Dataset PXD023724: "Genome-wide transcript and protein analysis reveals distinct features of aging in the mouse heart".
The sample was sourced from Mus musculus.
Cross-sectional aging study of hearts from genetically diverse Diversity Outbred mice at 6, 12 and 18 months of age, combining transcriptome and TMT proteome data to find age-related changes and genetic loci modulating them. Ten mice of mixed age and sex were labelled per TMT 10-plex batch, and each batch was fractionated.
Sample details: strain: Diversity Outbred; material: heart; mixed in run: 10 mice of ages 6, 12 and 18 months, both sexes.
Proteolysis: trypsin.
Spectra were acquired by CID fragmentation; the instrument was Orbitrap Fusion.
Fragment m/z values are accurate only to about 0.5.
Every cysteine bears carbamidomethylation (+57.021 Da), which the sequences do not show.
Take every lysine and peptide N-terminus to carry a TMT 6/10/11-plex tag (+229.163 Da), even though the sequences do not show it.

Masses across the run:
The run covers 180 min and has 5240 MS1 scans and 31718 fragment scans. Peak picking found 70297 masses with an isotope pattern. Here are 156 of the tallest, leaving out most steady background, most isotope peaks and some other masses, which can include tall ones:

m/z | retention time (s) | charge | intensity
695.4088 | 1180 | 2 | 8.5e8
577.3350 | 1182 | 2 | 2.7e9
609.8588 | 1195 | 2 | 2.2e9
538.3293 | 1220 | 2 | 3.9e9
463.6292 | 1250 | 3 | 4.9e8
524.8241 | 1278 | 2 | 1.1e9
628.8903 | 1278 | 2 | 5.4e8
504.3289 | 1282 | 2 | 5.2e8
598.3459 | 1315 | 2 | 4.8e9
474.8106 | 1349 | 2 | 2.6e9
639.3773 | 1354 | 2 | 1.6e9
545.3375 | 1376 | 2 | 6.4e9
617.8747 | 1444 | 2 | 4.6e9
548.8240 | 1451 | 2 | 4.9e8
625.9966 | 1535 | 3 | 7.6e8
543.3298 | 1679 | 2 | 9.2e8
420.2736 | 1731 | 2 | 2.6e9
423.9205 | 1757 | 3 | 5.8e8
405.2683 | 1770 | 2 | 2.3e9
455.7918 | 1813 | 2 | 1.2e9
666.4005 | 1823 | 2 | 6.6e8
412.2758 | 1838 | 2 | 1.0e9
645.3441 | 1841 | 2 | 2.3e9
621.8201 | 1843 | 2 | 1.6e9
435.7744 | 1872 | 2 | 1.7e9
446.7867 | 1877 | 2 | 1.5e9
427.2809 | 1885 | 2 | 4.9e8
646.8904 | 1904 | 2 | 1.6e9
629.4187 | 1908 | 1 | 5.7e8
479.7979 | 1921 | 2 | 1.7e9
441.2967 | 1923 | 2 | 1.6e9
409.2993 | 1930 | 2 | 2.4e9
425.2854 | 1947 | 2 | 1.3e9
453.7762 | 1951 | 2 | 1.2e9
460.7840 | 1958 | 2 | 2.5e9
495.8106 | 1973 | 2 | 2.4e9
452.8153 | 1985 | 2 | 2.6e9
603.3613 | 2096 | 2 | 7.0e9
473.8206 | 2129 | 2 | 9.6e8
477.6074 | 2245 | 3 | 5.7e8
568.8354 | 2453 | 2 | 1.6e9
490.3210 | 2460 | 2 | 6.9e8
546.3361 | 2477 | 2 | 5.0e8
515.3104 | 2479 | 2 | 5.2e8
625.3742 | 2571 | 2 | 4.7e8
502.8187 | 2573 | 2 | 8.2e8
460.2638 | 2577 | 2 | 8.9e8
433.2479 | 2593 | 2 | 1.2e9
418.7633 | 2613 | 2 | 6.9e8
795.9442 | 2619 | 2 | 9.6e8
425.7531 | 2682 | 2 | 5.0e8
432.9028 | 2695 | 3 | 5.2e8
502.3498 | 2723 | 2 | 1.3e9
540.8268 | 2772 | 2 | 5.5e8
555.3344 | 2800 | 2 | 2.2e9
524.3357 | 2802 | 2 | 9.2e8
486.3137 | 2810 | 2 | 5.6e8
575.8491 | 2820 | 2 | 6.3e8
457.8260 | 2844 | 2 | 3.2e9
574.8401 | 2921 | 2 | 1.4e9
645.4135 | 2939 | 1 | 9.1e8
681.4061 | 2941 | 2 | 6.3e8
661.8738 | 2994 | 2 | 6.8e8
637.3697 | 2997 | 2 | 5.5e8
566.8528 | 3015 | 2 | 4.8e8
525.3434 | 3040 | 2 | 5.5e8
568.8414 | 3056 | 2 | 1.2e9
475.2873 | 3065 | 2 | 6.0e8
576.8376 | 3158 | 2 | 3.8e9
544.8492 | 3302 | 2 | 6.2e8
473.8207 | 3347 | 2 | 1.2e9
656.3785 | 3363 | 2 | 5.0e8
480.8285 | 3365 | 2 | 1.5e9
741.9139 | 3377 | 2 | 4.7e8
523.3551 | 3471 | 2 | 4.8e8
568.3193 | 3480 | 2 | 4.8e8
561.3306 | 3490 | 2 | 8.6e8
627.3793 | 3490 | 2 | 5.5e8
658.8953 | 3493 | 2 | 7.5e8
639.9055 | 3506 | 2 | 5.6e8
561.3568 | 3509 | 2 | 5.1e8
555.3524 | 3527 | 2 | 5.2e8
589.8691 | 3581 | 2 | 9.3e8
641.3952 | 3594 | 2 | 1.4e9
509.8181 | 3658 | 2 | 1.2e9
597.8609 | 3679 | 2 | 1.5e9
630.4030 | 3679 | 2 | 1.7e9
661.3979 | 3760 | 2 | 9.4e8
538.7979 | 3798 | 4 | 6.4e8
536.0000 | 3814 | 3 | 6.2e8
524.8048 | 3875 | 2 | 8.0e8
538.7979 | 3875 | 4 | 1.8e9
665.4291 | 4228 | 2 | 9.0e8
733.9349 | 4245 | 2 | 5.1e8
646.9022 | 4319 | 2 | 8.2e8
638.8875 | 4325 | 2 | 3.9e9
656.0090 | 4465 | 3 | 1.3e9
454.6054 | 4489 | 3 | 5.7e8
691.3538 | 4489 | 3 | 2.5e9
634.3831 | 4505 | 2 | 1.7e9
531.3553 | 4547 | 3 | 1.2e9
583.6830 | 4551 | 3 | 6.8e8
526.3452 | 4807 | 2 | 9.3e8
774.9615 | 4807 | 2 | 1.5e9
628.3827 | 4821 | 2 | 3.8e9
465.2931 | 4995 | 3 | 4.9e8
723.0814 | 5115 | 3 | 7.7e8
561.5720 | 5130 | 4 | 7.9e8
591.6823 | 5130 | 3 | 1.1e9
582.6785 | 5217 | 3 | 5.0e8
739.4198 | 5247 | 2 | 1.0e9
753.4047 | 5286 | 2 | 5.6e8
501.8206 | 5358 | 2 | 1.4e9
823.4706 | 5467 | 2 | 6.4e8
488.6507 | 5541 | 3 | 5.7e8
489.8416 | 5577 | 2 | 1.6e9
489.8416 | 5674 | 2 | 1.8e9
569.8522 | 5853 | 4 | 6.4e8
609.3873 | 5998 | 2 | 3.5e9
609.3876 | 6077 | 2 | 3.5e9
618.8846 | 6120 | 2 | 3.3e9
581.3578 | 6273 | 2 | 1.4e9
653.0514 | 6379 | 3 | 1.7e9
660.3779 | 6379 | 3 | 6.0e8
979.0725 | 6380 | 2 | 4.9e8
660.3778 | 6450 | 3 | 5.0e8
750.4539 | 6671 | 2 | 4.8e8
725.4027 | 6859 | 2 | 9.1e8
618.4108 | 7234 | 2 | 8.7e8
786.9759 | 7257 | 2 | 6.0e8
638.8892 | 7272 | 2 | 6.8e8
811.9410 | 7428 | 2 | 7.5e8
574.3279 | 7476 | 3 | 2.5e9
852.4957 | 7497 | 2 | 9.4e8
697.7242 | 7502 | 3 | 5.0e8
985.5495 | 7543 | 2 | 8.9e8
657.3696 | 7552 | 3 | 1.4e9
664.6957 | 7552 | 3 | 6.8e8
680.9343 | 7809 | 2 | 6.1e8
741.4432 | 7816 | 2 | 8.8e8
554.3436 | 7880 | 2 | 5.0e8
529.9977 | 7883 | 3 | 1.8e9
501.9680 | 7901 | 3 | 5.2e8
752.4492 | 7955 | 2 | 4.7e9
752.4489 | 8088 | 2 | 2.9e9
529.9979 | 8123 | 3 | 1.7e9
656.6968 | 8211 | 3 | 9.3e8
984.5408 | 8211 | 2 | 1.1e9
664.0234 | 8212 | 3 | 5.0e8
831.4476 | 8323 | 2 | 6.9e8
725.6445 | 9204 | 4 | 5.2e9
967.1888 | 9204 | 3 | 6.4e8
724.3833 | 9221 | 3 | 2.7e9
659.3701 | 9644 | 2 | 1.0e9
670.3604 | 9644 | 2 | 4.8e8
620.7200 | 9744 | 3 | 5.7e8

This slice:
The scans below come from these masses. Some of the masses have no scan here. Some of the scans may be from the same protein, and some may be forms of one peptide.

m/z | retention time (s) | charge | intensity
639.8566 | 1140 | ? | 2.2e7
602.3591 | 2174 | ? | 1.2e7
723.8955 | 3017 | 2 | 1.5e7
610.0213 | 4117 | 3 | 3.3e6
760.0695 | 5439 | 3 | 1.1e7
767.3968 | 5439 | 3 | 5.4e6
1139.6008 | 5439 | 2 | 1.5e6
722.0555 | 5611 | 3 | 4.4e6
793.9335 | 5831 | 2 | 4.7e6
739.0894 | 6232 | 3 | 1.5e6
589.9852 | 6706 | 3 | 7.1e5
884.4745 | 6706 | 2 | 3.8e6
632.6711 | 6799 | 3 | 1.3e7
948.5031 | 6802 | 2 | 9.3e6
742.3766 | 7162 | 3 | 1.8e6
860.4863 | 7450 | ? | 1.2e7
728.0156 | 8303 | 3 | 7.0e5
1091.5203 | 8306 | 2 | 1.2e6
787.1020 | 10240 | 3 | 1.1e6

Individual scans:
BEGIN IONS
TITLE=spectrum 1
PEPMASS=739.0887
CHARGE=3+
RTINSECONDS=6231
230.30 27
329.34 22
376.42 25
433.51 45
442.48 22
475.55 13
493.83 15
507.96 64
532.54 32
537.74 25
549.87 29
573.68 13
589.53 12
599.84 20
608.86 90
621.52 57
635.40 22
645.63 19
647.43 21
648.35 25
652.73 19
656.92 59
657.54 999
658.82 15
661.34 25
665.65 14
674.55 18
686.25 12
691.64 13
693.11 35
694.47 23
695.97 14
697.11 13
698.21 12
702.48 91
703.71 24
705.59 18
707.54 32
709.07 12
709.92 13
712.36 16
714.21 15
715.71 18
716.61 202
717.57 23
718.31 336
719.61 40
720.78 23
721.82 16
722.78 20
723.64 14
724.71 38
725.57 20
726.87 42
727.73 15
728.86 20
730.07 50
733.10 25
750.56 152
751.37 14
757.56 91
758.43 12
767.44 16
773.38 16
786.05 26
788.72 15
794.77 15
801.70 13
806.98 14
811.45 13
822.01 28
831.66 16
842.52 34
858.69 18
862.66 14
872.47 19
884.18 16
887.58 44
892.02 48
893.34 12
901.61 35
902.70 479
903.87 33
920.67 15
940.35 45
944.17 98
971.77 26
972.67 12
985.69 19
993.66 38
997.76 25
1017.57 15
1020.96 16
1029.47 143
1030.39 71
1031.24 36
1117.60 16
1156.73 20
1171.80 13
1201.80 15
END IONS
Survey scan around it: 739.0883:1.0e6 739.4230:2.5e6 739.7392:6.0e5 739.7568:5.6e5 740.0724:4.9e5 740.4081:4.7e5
Peptide: VLMEGVRPSN[Deamidated]ADALVGK
Reliability: 98%
Peak annotations: 376.42 [y1 +K] | 433.51 [y2 +G] | 532.54 [y3 +V] | 716.61 [y5 +AL] | 902.70 [y7 +AD] | 757.56 [y13++] | 822.01 [y14++ +E] | 887.58 [y15++ +M] | 944.17 [y16++ +L] | 329.34 [b1 +V] | 442.48 [b2 +L] | 702.48 [b4 +ME] | 507.96 [b7++ +GVR] | 657.54 [b10++ +PSN[Deamidated]] | 693.11 [b11++ +A] | 750.56 [b12++ +D] | 786.05 [b13++ +A] | 842.52 [b14++ +L] | 892.02 [b15++ +V] | 997.76 [b7-NH3] | 717.57 [y5 iso1] | 903.87 [y7 iso1]

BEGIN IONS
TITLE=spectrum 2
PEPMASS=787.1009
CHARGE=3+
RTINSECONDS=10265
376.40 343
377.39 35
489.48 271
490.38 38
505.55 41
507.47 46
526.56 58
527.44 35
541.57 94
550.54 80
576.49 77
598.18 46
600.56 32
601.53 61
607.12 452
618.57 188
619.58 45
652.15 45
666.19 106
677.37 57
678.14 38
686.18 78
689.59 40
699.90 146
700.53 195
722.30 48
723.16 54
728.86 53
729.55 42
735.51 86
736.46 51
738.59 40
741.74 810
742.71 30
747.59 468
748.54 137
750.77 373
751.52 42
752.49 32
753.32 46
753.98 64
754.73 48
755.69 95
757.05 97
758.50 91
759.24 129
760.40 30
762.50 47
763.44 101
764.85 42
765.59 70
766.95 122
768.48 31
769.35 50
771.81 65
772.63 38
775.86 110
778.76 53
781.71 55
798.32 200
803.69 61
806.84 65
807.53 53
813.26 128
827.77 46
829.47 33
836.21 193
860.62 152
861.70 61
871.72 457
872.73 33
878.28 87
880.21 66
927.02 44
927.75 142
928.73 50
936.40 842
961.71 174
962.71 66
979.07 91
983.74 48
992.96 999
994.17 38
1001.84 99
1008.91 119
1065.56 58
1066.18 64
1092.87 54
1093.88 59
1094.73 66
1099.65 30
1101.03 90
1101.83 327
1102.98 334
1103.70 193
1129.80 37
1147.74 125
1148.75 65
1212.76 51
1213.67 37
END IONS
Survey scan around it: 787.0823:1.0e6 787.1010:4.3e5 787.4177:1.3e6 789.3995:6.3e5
Peptide: SHFPQSWLWTIEELK
Reliability: 99%
Peak annotations: 376.40 [y1 +K] | 489.48 [y2 +L] | 618.57 [y3 +E] | 747.59 [y4 +E] | 860.62 [y5 +I] | 961.71 [y6 +T] | 1147.74 [y7 +W] | 880.21 [y12++] | 1099.65 [b7] | 1212.76 [b8 +L] | 607.12 [b8++] | 699.90 [b9++ +W] | 750.77 [b10++ +T] | 871.72 [b12++ +IE] | 936.40 [b13++ +E] | 992.96 [b14++ +L] | 729.55 [y4-H2O] | 758.50 [y10-H2O++] | 541.57 [b7-H2O++] | 741.74 [b10-H2O++] | 377.39 [y1 iso1] | 490.38 [y2 iso1] | 619.58 [y3 iso1] | 748.54 [y4 iso1] | 861.70 [y5 iso1] | 962.71 [y6 iso1] | 1148.75 [y7 iso1] | 1213.67 [b8 iso1]

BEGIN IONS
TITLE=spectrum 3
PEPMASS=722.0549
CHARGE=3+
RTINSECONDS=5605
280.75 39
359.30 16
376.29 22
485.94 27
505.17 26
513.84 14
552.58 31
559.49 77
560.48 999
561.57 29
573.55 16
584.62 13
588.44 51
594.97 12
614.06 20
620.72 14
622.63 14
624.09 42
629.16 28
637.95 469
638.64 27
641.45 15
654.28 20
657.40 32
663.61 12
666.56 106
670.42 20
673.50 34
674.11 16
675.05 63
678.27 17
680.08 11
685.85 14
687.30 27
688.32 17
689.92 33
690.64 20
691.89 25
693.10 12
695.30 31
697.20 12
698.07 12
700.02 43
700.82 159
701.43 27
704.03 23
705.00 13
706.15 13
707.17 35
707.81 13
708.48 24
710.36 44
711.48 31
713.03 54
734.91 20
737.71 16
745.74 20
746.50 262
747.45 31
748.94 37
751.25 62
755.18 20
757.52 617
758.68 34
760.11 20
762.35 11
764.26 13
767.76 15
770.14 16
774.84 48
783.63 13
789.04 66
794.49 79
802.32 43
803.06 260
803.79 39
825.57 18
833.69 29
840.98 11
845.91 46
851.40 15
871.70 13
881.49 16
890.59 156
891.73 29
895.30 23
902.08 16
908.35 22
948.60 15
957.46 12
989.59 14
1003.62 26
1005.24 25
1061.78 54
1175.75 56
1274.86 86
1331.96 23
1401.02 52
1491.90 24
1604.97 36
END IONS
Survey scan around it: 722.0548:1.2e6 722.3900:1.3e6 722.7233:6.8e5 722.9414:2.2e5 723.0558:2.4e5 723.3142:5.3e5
Peptide: ETLGGTCLNVGCIPSK
Reliability: 99%
Peak annotations: 560.48 [y3 +PSK] | 673.50 [y4 +I] | 833.69 [y5 +C] | 890.59 [y6 +G] | 552.58 [y8++ +NV] | 1061.78 [b8] | 1175.75 [b9 +N] | 588.44 [b9++] | 1274.86 [b10 +V] | 637.95 [b10++] | 1331.96 [b11 +G] | 666.56 [b11++] | 1491.90 [b12 +C] | 746.50 [b12++] | 1604.97 [b13 +I] | 803.06 [b13++] | 561.57 [y3 iso1] | 891.73 [y6 iso1]

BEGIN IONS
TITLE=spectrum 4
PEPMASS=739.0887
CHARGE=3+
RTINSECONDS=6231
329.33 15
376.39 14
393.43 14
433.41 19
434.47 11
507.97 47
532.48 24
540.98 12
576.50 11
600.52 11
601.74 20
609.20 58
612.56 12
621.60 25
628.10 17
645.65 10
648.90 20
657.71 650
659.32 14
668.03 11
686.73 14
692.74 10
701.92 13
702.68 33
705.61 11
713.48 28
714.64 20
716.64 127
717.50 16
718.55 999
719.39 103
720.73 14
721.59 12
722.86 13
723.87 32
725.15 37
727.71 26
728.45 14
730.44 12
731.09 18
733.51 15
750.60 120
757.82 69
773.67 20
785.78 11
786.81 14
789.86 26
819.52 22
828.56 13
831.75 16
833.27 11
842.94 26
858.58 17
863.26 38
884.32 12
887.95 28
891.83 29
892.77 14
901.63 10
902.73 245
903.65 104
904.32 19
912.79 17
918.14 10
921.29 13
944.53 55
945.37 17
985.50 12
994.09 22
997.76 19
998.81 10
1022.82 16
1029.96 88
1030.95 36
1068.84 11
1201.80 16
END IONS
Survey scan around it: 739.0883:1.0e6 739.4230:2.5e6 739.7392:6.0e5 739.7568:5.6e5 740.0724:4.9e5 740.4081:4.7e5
Same precursor as scan 1 and at about the same time. Recurring here: that scan's b7++, b10++, b12++, y3, y5, y7, y13++ and y15++.
Peptide: VLMEGVRPSN[Deamidated]ADALVGK
Reliability: 95%
Peak annotations: 532.48 [y3 +VGK] | 716.64 [y5 +AL] | 902.73 [y7 +AD] | 601.74 [y10++ +PSN[Deamidated]] | 757.82 [y13++ +GVR] | 887.95 [y15++ +ME] | 702.68 [b4] | 507.97 [b7++ +GVR] | 657.71 [b10++ +PSN[Deamidated]] | 750.60 [b12++ +AD] | 717.50 [y5 iso1] | 903.65 [y7 iso1]

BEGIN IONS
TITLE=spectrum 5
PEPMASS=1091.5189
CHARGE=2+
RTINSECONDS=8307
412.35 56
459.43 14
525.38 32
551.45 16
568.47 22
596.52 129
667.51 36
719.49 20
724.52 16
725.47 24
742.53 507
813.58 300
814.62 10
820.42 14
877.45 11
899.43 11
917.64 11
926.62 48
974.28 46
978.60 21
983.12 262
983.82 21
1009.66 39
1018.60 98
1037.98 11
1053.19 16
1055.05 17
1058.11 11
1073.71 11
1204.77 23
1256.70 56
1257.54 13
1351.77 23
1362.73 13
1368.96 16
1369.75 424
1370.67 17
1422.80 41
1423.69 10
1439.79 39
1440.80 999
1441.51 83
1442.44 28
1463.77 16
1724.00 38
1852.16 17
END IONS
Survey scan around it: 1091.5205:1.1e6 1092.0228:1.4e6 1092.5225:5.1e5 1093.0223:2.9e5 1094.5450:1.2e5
Peptide: MNEDTGTDYLAPWQLAQ
Reliability: 99%
Peak annotations: 459.43 [y4] | 742.53 [y6 +PW] | 813.58 [y7 +A] | 926.62 [y8 +L] | 1204.77 [y10 +DY] | 719.49 [b4] | 978.60 [b7 +TGT] | 1256.70 [b9 +DY] | 1369.75 [b10 +L] | 1440.80 [b11 +A] | 1724.00 [b13 +PW] | 724.52 [y6-H2O] | 725.47 [y6-NH3] | 1351.77 [b10-H2O] | 1422.80 [b11-H2O] | 814.62 [y7 iso1] | 1257.54 [b9 iso1] | 1370.67 [b10 iso1]

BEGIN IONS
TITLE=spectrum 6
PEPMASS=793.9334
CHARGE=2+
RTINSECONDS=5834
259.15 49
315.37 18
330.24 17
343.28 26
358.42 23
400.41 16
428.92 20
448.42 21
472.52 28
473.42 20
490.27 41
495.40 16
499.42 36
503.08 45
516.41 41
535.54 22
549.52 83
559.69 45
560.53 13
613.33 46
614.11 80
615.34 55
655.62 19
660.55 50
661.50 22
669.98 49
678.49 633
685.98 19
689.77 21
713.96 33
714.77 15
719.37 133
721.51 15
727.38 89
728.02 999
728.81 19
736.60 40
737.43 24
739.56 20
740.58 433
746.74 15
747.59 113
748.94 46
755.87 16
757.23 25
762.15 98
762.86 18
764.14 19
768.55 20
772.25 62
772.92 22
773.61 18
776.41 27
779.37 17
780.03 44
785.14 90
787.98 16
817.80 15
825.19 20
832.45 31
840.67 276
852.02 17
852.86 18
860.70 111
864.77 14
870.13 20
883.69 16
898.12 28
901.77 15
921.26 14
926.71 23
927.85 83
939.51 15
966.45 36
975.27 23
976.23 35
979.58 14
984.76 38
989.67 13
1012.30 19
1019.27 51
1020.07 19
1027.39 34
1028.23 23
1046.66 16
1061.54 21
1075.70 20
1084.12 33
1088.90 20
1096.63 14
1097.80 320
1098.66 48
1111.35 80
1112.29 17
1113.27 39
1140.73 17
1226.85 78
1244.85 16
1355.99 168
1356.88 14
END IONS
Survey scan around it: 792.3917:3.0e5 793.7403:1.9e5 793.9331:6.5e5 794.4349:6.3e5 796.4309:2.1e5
Peptide: LGVNNISGIEEVN
Reliability: 99%
Peak annotations: 490.27 [y4] | 660.55 [y6 +GI] | 747.59 [y7 +S] | 860.70 [y8 +I] | 499.42 [b3 +LGV] | 727.38 [b5 +NN] | 840.67 [b6 +I] | 927.85 [b7 +S] | 984.76 [b8 +G] | 1097.80 [b9 +I] | 1355.99 [b11 +EE] | 472.52 [y4-H2O] | 785.14 [parent-H2O++] | 661.50 [y6 iso1] | 1098.66 [b9 iso1] | 1356.88 [b11 iso1]

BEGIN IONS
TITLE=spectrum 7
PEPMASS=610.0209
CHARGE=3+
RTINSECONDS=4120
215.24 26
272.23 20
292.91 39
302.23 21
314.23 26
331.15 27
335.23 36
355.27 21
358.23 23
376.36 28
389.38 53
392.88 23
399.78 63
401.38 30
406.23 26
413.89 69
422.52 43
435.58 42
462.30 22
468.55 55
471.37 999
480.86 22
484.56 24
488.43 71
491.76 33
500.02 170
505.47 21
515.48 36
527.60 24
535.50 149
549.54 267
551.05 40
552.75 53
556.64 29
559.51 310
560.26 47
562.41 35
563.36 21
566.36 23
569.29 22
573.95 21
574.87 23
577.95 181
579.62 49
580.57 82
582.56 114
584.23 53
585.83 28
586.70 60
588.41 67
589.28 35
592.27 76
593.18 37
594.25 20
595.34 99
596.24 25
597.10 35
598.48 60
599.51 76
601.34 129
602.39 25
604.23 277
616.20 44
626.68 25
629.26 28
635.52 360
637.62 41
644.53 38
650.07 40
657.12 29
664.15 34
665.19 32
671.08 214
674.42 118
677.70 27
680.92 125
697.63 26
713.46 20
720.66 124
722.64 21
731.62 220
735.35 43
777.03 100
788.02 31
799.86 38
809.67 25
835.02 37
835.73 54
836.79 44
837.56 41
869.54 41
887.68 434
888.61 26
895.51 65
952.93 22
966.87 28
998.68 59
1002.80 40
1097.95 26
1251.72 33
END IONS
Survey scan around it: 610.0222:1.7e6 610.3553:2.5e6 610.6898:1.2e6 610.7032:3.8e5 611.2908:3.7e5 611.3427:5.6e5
Peptide: RVVIEDGVGDAVLTR
Reliability: 99%
Peak annotations: 389.38 [y3 +LTR] | 488.43 [y4 +V] | 559.51 [y5 +A] | 674.42 [y6 +D] | 731.62 [y7 +G] | 887.68 [y9 +GV] | 1002.80 [y10 +D] | 697.63 [b4] | 471.37 [b6++ +ED] | 998.68 [b7 +G] | 500.02 [b7++] | 549.54 [b8++ +V] | 577.95 [b9++ +G] | 635.52 [b10++ +D] | 671.08 [b11++ +A] | 720.66 [b12++ +V] | 777.03 [b13++ +L] | 604.23 [parent-H2O+++] | 888.61 [y9 iso1]

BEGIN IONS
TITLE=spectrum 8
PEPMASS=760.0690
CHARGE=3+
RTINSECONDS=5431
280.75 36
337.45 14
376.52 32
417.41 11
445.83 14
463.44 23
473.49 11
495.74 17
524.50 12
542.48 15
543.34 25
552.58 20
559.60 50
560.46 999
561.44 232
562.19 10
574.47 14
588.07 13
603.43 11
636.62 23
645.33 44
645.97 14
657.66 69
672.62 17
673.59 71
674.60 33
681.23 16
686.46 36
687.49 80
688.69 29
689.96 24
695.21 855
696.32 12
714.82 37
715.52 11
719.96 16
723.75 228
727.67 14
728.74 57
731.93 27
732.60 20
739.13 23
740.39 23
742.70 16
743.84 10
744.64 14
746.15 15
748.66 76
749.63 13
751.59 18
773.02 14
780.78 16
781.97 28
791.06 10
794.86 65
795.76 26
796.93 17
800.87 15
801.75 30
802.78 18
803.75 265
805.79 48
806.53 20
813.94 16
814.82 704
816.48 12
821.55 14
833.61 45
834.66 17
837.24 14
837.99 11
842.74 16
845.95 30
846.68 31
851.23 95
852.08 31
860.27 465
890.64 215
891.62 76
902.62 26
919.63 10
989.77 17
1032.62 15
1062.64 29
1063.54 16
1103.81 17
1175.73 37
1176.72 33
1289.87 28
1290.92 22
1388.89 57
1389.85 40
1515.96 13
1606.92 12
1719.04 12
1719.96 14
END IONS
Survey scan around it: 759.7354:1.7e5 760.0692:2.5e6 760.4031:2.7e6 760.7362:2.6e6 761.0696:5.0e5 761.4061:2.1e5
Compared with scan 3, the neutral mass is about 114.04 Da heavier. Shared peaks include that scan's y3, y4, y5, y6 and y8++. Shifted by that mass, divided by the ion's charge: scan 3's b8 to 1175.73 (b9 here), b9 to 1289.87 (b10 here), b10 to 1388.89 (b11 here), b10++ to 695.21 (b11++ here), b11++ to 723.75 (b12++ here).
Peptide: NETLGGTCLNVGCIPSK
Reliability: 99%
Peak annotations: 376.52 [y1 +K] | 463.44 [y2 +S] | 560.46 [y3 +P] | 280.75 [y3++] | 673.59 [y4 +I] | 833.61 [y5 +C] | 890.64 [y6 +G] | 552.58 [y8++ +NV] | 687.49 [b4] | 902.62 [b7 +GGT] | 1062.64 [b8 +C] | 1175.73 [b9 +L] | 1289.87 [b10 +N] | 1388.89 [b11 +V] | 695.21 [b11++] | 723.75 [b12++ +G] | 803.75 [b13++ +C] | 860.27 [b14++ +I] | 636.62 [b10-H2O++] | 851.23 [b14-H2O++] | 561.44 [y3 iso1] | 674.60 [y4 iso1] | 834.66 [y5 iso1] | 891.62 [y6 iso1] | 1063.54 [b8 iso1] | 1176.72 [b9 iso1] | 1290.92 [b10 iso1] | 1389.85 [b11 iso1]

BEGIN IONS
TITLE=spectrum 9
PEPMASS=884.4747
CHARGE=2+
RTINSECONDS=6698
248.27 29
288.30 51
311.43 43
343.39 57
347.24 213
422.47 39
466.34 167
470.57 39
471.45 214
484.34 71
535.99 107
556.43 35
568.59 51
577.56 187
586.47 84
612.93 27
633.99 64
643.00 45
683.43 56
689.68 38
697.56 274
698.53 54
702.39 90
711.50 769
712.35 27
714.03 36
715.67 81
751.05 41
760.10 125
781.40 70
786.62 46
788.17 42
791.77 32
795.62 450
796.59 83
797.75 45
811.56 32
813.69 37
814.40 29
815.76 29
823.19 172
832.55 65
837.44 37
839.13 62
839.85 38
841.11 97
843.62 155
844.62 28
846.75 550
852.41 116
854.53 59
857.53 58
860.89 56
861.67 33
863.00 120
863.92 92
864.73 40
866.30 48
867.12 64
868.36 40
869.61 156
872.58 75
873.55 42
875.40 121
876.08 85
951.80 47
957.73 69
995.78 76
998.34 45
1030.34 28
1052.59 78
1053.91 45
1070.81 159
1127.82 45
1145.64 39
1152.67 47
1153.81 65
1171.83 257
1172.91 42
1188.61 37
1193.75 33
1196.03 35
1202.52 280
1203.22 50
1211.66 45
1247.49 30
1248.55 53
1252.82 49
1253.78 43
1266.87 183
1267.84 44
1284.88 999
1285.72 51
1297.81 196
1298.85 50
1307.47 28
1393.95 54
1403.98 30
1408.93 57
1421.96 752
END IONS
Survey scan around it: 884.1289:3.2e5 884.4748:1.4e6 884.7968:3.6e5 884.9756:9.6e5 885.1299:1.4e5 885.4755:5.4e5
Peptide: IQPFQNLTLHPAC
Reliability: 99%
Peak annotations: 347.24 [y3 +PAC] | 484.34 [y4 +H] | 811.56 [y7 +LTL] | 1297.81 [y11] | 343.39 [b1 +I] | 471.45 [b2 +Q] | 568.59 [b3 +P] | 715.67 [b4 +F] | 843.62 [b5 +Q] | 957.73 [b6 +N] | 1070.81 [b7 +L] | 1171.83 [b8 +T] | 1284.88 [b9 +L] | 1421.96 [b10 +H] | 711.50 [b10++] | 760.10 [b11++ +P] | 795.62 [b12++ +A] | 466.34 [y4-H2O] | 697.56 [b4-H2O] | 1153.81 [b8-H2O] | 1266.87 [b9-H2O] | 1403.98 [b10-H2O] | 1393.95 [a10] | 875.40 [parent-H2O++] | 844.62 [b5 iso1] | 1172.91 [b8 iso1] | 1285.72 [b9 iso1] | 1298.85 [y11 iso1]

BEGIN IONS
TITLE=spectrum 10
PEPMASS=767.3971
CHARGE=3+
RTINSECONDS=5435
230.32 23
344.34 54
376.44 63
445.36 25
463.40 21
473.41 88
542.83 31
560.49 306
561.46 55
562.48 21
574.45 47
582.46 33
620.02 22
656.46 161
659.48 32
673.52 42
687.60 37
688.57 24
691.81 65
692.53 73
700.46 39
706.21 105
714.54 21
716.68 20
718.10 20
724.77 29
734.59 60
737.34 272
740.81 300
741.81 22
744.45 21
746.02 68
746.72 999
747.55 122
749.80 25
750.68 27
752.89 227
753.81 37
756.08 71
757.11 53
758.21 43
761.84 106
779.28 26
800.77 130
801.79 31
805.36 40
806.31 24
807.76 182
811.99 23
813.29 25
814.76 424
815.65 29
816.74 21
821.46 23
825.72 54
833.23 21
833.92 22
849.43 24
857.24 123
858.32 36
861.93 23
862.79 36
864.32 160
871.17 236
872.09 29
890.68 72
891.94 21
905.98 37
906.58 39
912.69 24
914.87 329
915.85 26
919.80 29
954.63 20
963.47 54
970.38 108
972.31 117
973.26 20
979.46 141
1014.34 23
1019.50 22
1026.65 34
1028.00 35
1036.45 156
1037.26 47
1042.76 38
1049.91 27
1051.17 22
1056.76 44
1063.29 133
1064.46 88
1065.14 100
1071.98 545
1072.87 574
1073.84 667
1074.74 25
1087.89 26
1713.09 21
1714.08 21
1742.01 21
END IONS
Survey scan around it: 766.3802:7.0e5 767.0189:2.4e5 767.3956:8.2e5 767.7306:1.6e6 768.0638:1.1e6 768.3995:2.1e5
Peptide: no confident match

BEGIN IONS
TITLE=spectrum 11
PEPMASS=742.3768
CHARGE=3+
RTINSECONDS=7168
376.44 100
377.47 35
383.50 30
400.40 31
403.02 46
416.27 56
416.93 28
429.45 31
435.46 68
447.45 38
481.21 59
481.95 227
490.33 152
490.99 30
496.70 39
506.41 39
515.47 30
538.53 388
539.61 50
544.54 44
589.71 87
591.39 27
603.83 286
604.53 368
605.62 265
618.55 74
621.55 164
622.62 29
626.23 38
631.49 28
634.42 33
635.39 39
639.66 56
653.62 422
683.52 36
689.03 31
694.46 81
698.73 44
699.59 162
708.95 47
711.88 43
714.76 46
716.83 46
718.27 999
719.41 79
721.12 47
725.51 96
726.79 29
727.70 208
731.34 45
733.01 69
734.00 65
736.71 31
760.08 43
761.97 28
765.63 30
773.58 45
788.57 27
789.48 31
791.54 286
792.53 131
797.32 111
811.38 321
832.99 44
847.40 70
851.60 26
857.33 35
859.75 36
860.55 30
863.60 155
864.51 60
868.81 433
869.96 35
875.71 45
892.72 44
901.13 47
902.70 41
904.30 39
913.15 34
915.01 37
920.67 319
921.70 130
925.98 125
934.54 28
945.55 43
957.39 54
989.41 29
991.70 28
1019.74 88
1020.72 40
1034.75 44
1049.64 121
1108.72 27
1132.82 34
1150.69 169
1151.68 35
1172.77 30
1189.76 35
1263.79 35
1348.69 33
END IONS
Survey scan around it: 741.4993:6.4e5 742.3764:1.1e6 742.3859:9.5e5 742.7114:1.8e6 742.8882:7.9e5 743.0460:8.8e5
Peptide: TFTDHMLMVEWN[Deamidated]NK
Reliability: 90%
Peak annotations: 376.44 [y1 +K] | 490.33 [y2 +N] | 791.54 [y4 +WN[Deamidated]] | 920.67 [y5 +E] | 1019.74 [y6 +V] | 1150.69 [y7 +M] | 1263.79 [y8 +L] | 694.46 [b4] | 481.95 [b6++ +HM] | 538.53 [b7++ +L] | 603.83 [b8++ +M] | 653.62 [b9++ +V] | 718.27 [b10++ +E] | 811.38 [b11++ +W] | 868.81 [b12++ +N[Deamidated]] | 377.47 [y1 iso1] | 792.53 [y4 iso1] | 921.70 [y5 iso1] | 1020.72 [y6 iso1] | 1151.68 [y7 iso1]

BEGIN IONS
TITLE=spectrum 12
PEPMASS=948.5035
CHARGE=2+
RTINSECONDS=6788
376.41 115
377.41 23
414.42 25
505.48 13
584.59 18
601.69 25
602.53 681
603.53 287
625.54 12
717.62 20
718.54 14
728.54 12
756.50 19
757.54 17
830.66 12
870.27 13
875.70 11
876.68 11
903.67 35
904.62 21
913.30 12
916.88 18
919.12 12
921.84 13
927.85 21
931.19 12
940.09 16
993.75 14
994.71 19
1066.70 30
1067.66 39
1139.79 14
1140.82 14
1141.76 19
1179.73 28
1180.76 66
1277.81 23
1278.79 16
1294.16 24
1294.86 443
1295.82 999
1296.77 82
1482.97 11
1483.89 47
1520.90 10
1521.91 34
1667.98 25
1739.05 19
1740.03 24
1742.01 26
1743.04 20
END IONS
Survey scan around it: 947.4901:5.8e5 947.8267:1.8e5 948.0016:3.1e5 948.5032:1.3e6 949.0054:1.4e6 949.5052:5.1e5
Peptide: PSPNMFYIDPEK
Reliability: 99%
Peak annotations: 376.41 [y1 +K] | 505.48 [y2 +E] | 602.53 [y3 +P] | 717.62 [y4 +D] | 830.66 [y5 +I] | 414.42 [b2 +PS] | 625.54 [b4 +PN] | 756.50 [b5 +M] | 903.67 [b6 +F] | 1066.70 [b7 +Y] | 1179.73 [b8 +I] | 1294.86 [b9 +D] | 1520.90 [b11 +PE] | 1277.81 [b9-NH3] | 377.41 [y1 iso1] | 603.53 [y3 iso1] | 904.62 [b6 iso1] | 1278.79 [b9-NH3 iso1]

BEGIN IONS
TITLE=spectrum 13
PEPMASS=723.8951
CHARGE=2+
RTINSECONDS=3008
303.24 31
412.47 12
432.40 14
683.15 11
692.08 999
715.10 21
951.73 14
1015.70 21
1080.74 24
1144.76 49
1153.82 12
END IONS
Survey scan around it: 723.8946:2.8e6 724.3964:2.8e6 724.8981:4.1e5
Peptide: PIM[Oxidation]VTVEEQR
Reliability: 55%
Peak annotations: 303.24 [y2 +QR] | 432.40 [y3 +E] | 1015.70 [b7] | 1144.76 [b8 +E] | 412.47 [a2] | 715.10 [parent-H2O++]

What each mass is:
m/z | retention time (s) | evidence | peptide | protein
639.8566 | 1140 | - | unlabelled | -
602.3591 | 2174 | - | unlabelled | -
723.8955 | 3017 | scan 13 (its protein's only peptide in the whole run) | PIM[Oxidation]VTVEEQR (uncertain) | Hspg2, if the peptide is right (rests on one peptide)
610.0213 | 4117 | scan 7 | RVVIEDGVGDAVLTR | C3
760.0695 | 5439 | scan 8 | NETLGGTCLNVGCIPSK | Dld
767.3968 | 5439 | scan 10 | unlabelled | -
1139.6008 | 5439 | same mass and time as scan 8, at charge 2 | NETLGGTCLNVGCIPSK | Dld
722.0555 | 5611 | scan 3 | ETLGGTCLNVGCIPSK | Dld
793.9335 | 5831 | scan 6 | LGVNNISGIEEVN | Btf3
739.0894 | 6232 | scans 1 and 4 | VLMEGVRPSN[Deamidated]ADALVGK | C3
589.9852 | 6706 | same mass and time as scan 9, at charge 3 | IQPFQNLTLHPAC | Bcat2
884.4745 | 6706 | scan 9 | IQPFQNLTLHPAC | Bcat2
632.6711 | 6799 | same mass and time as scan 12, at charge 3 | PSPNMFYIDPEK | Cdh13
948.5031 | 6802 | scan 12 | PSPNMFYIDPEK | Cdh13
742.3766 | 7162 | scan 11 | TFTDHMLMVEWN[Deamidated]NK | Bcat2
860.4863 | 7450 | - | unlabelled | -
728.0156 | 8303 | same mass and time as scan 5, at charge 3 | MNEDTGTDYLAPWQLAQ | Ptgr2
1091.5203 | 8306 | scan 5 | MNEDTGTDYLAPWQLAQ | Ptgr2
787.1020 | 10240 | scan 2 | SHFPQSWLWTIEELK | C3

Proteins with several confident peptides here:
- Scans 1, 2, 4 and 7: 3 peptides of Complement C3 (C3, P01027). These scans cover residues 291-305, 307-323 and 765-779 of its 1663 residues.
- Scans 3 and 8: 2 peptides of Dihydrolipoyl dehydrogenase, mitochondrial (Dld, O08749). These scans cover residues 73-89 of its 509 residues.
- Scans 9 and 11: 2 peptides of Branched-chain-amino-acid aminotransferase, mitochondrial (Bcat2, O35855). These scans cover residues 60-73 and 81-93 of its 393 residues.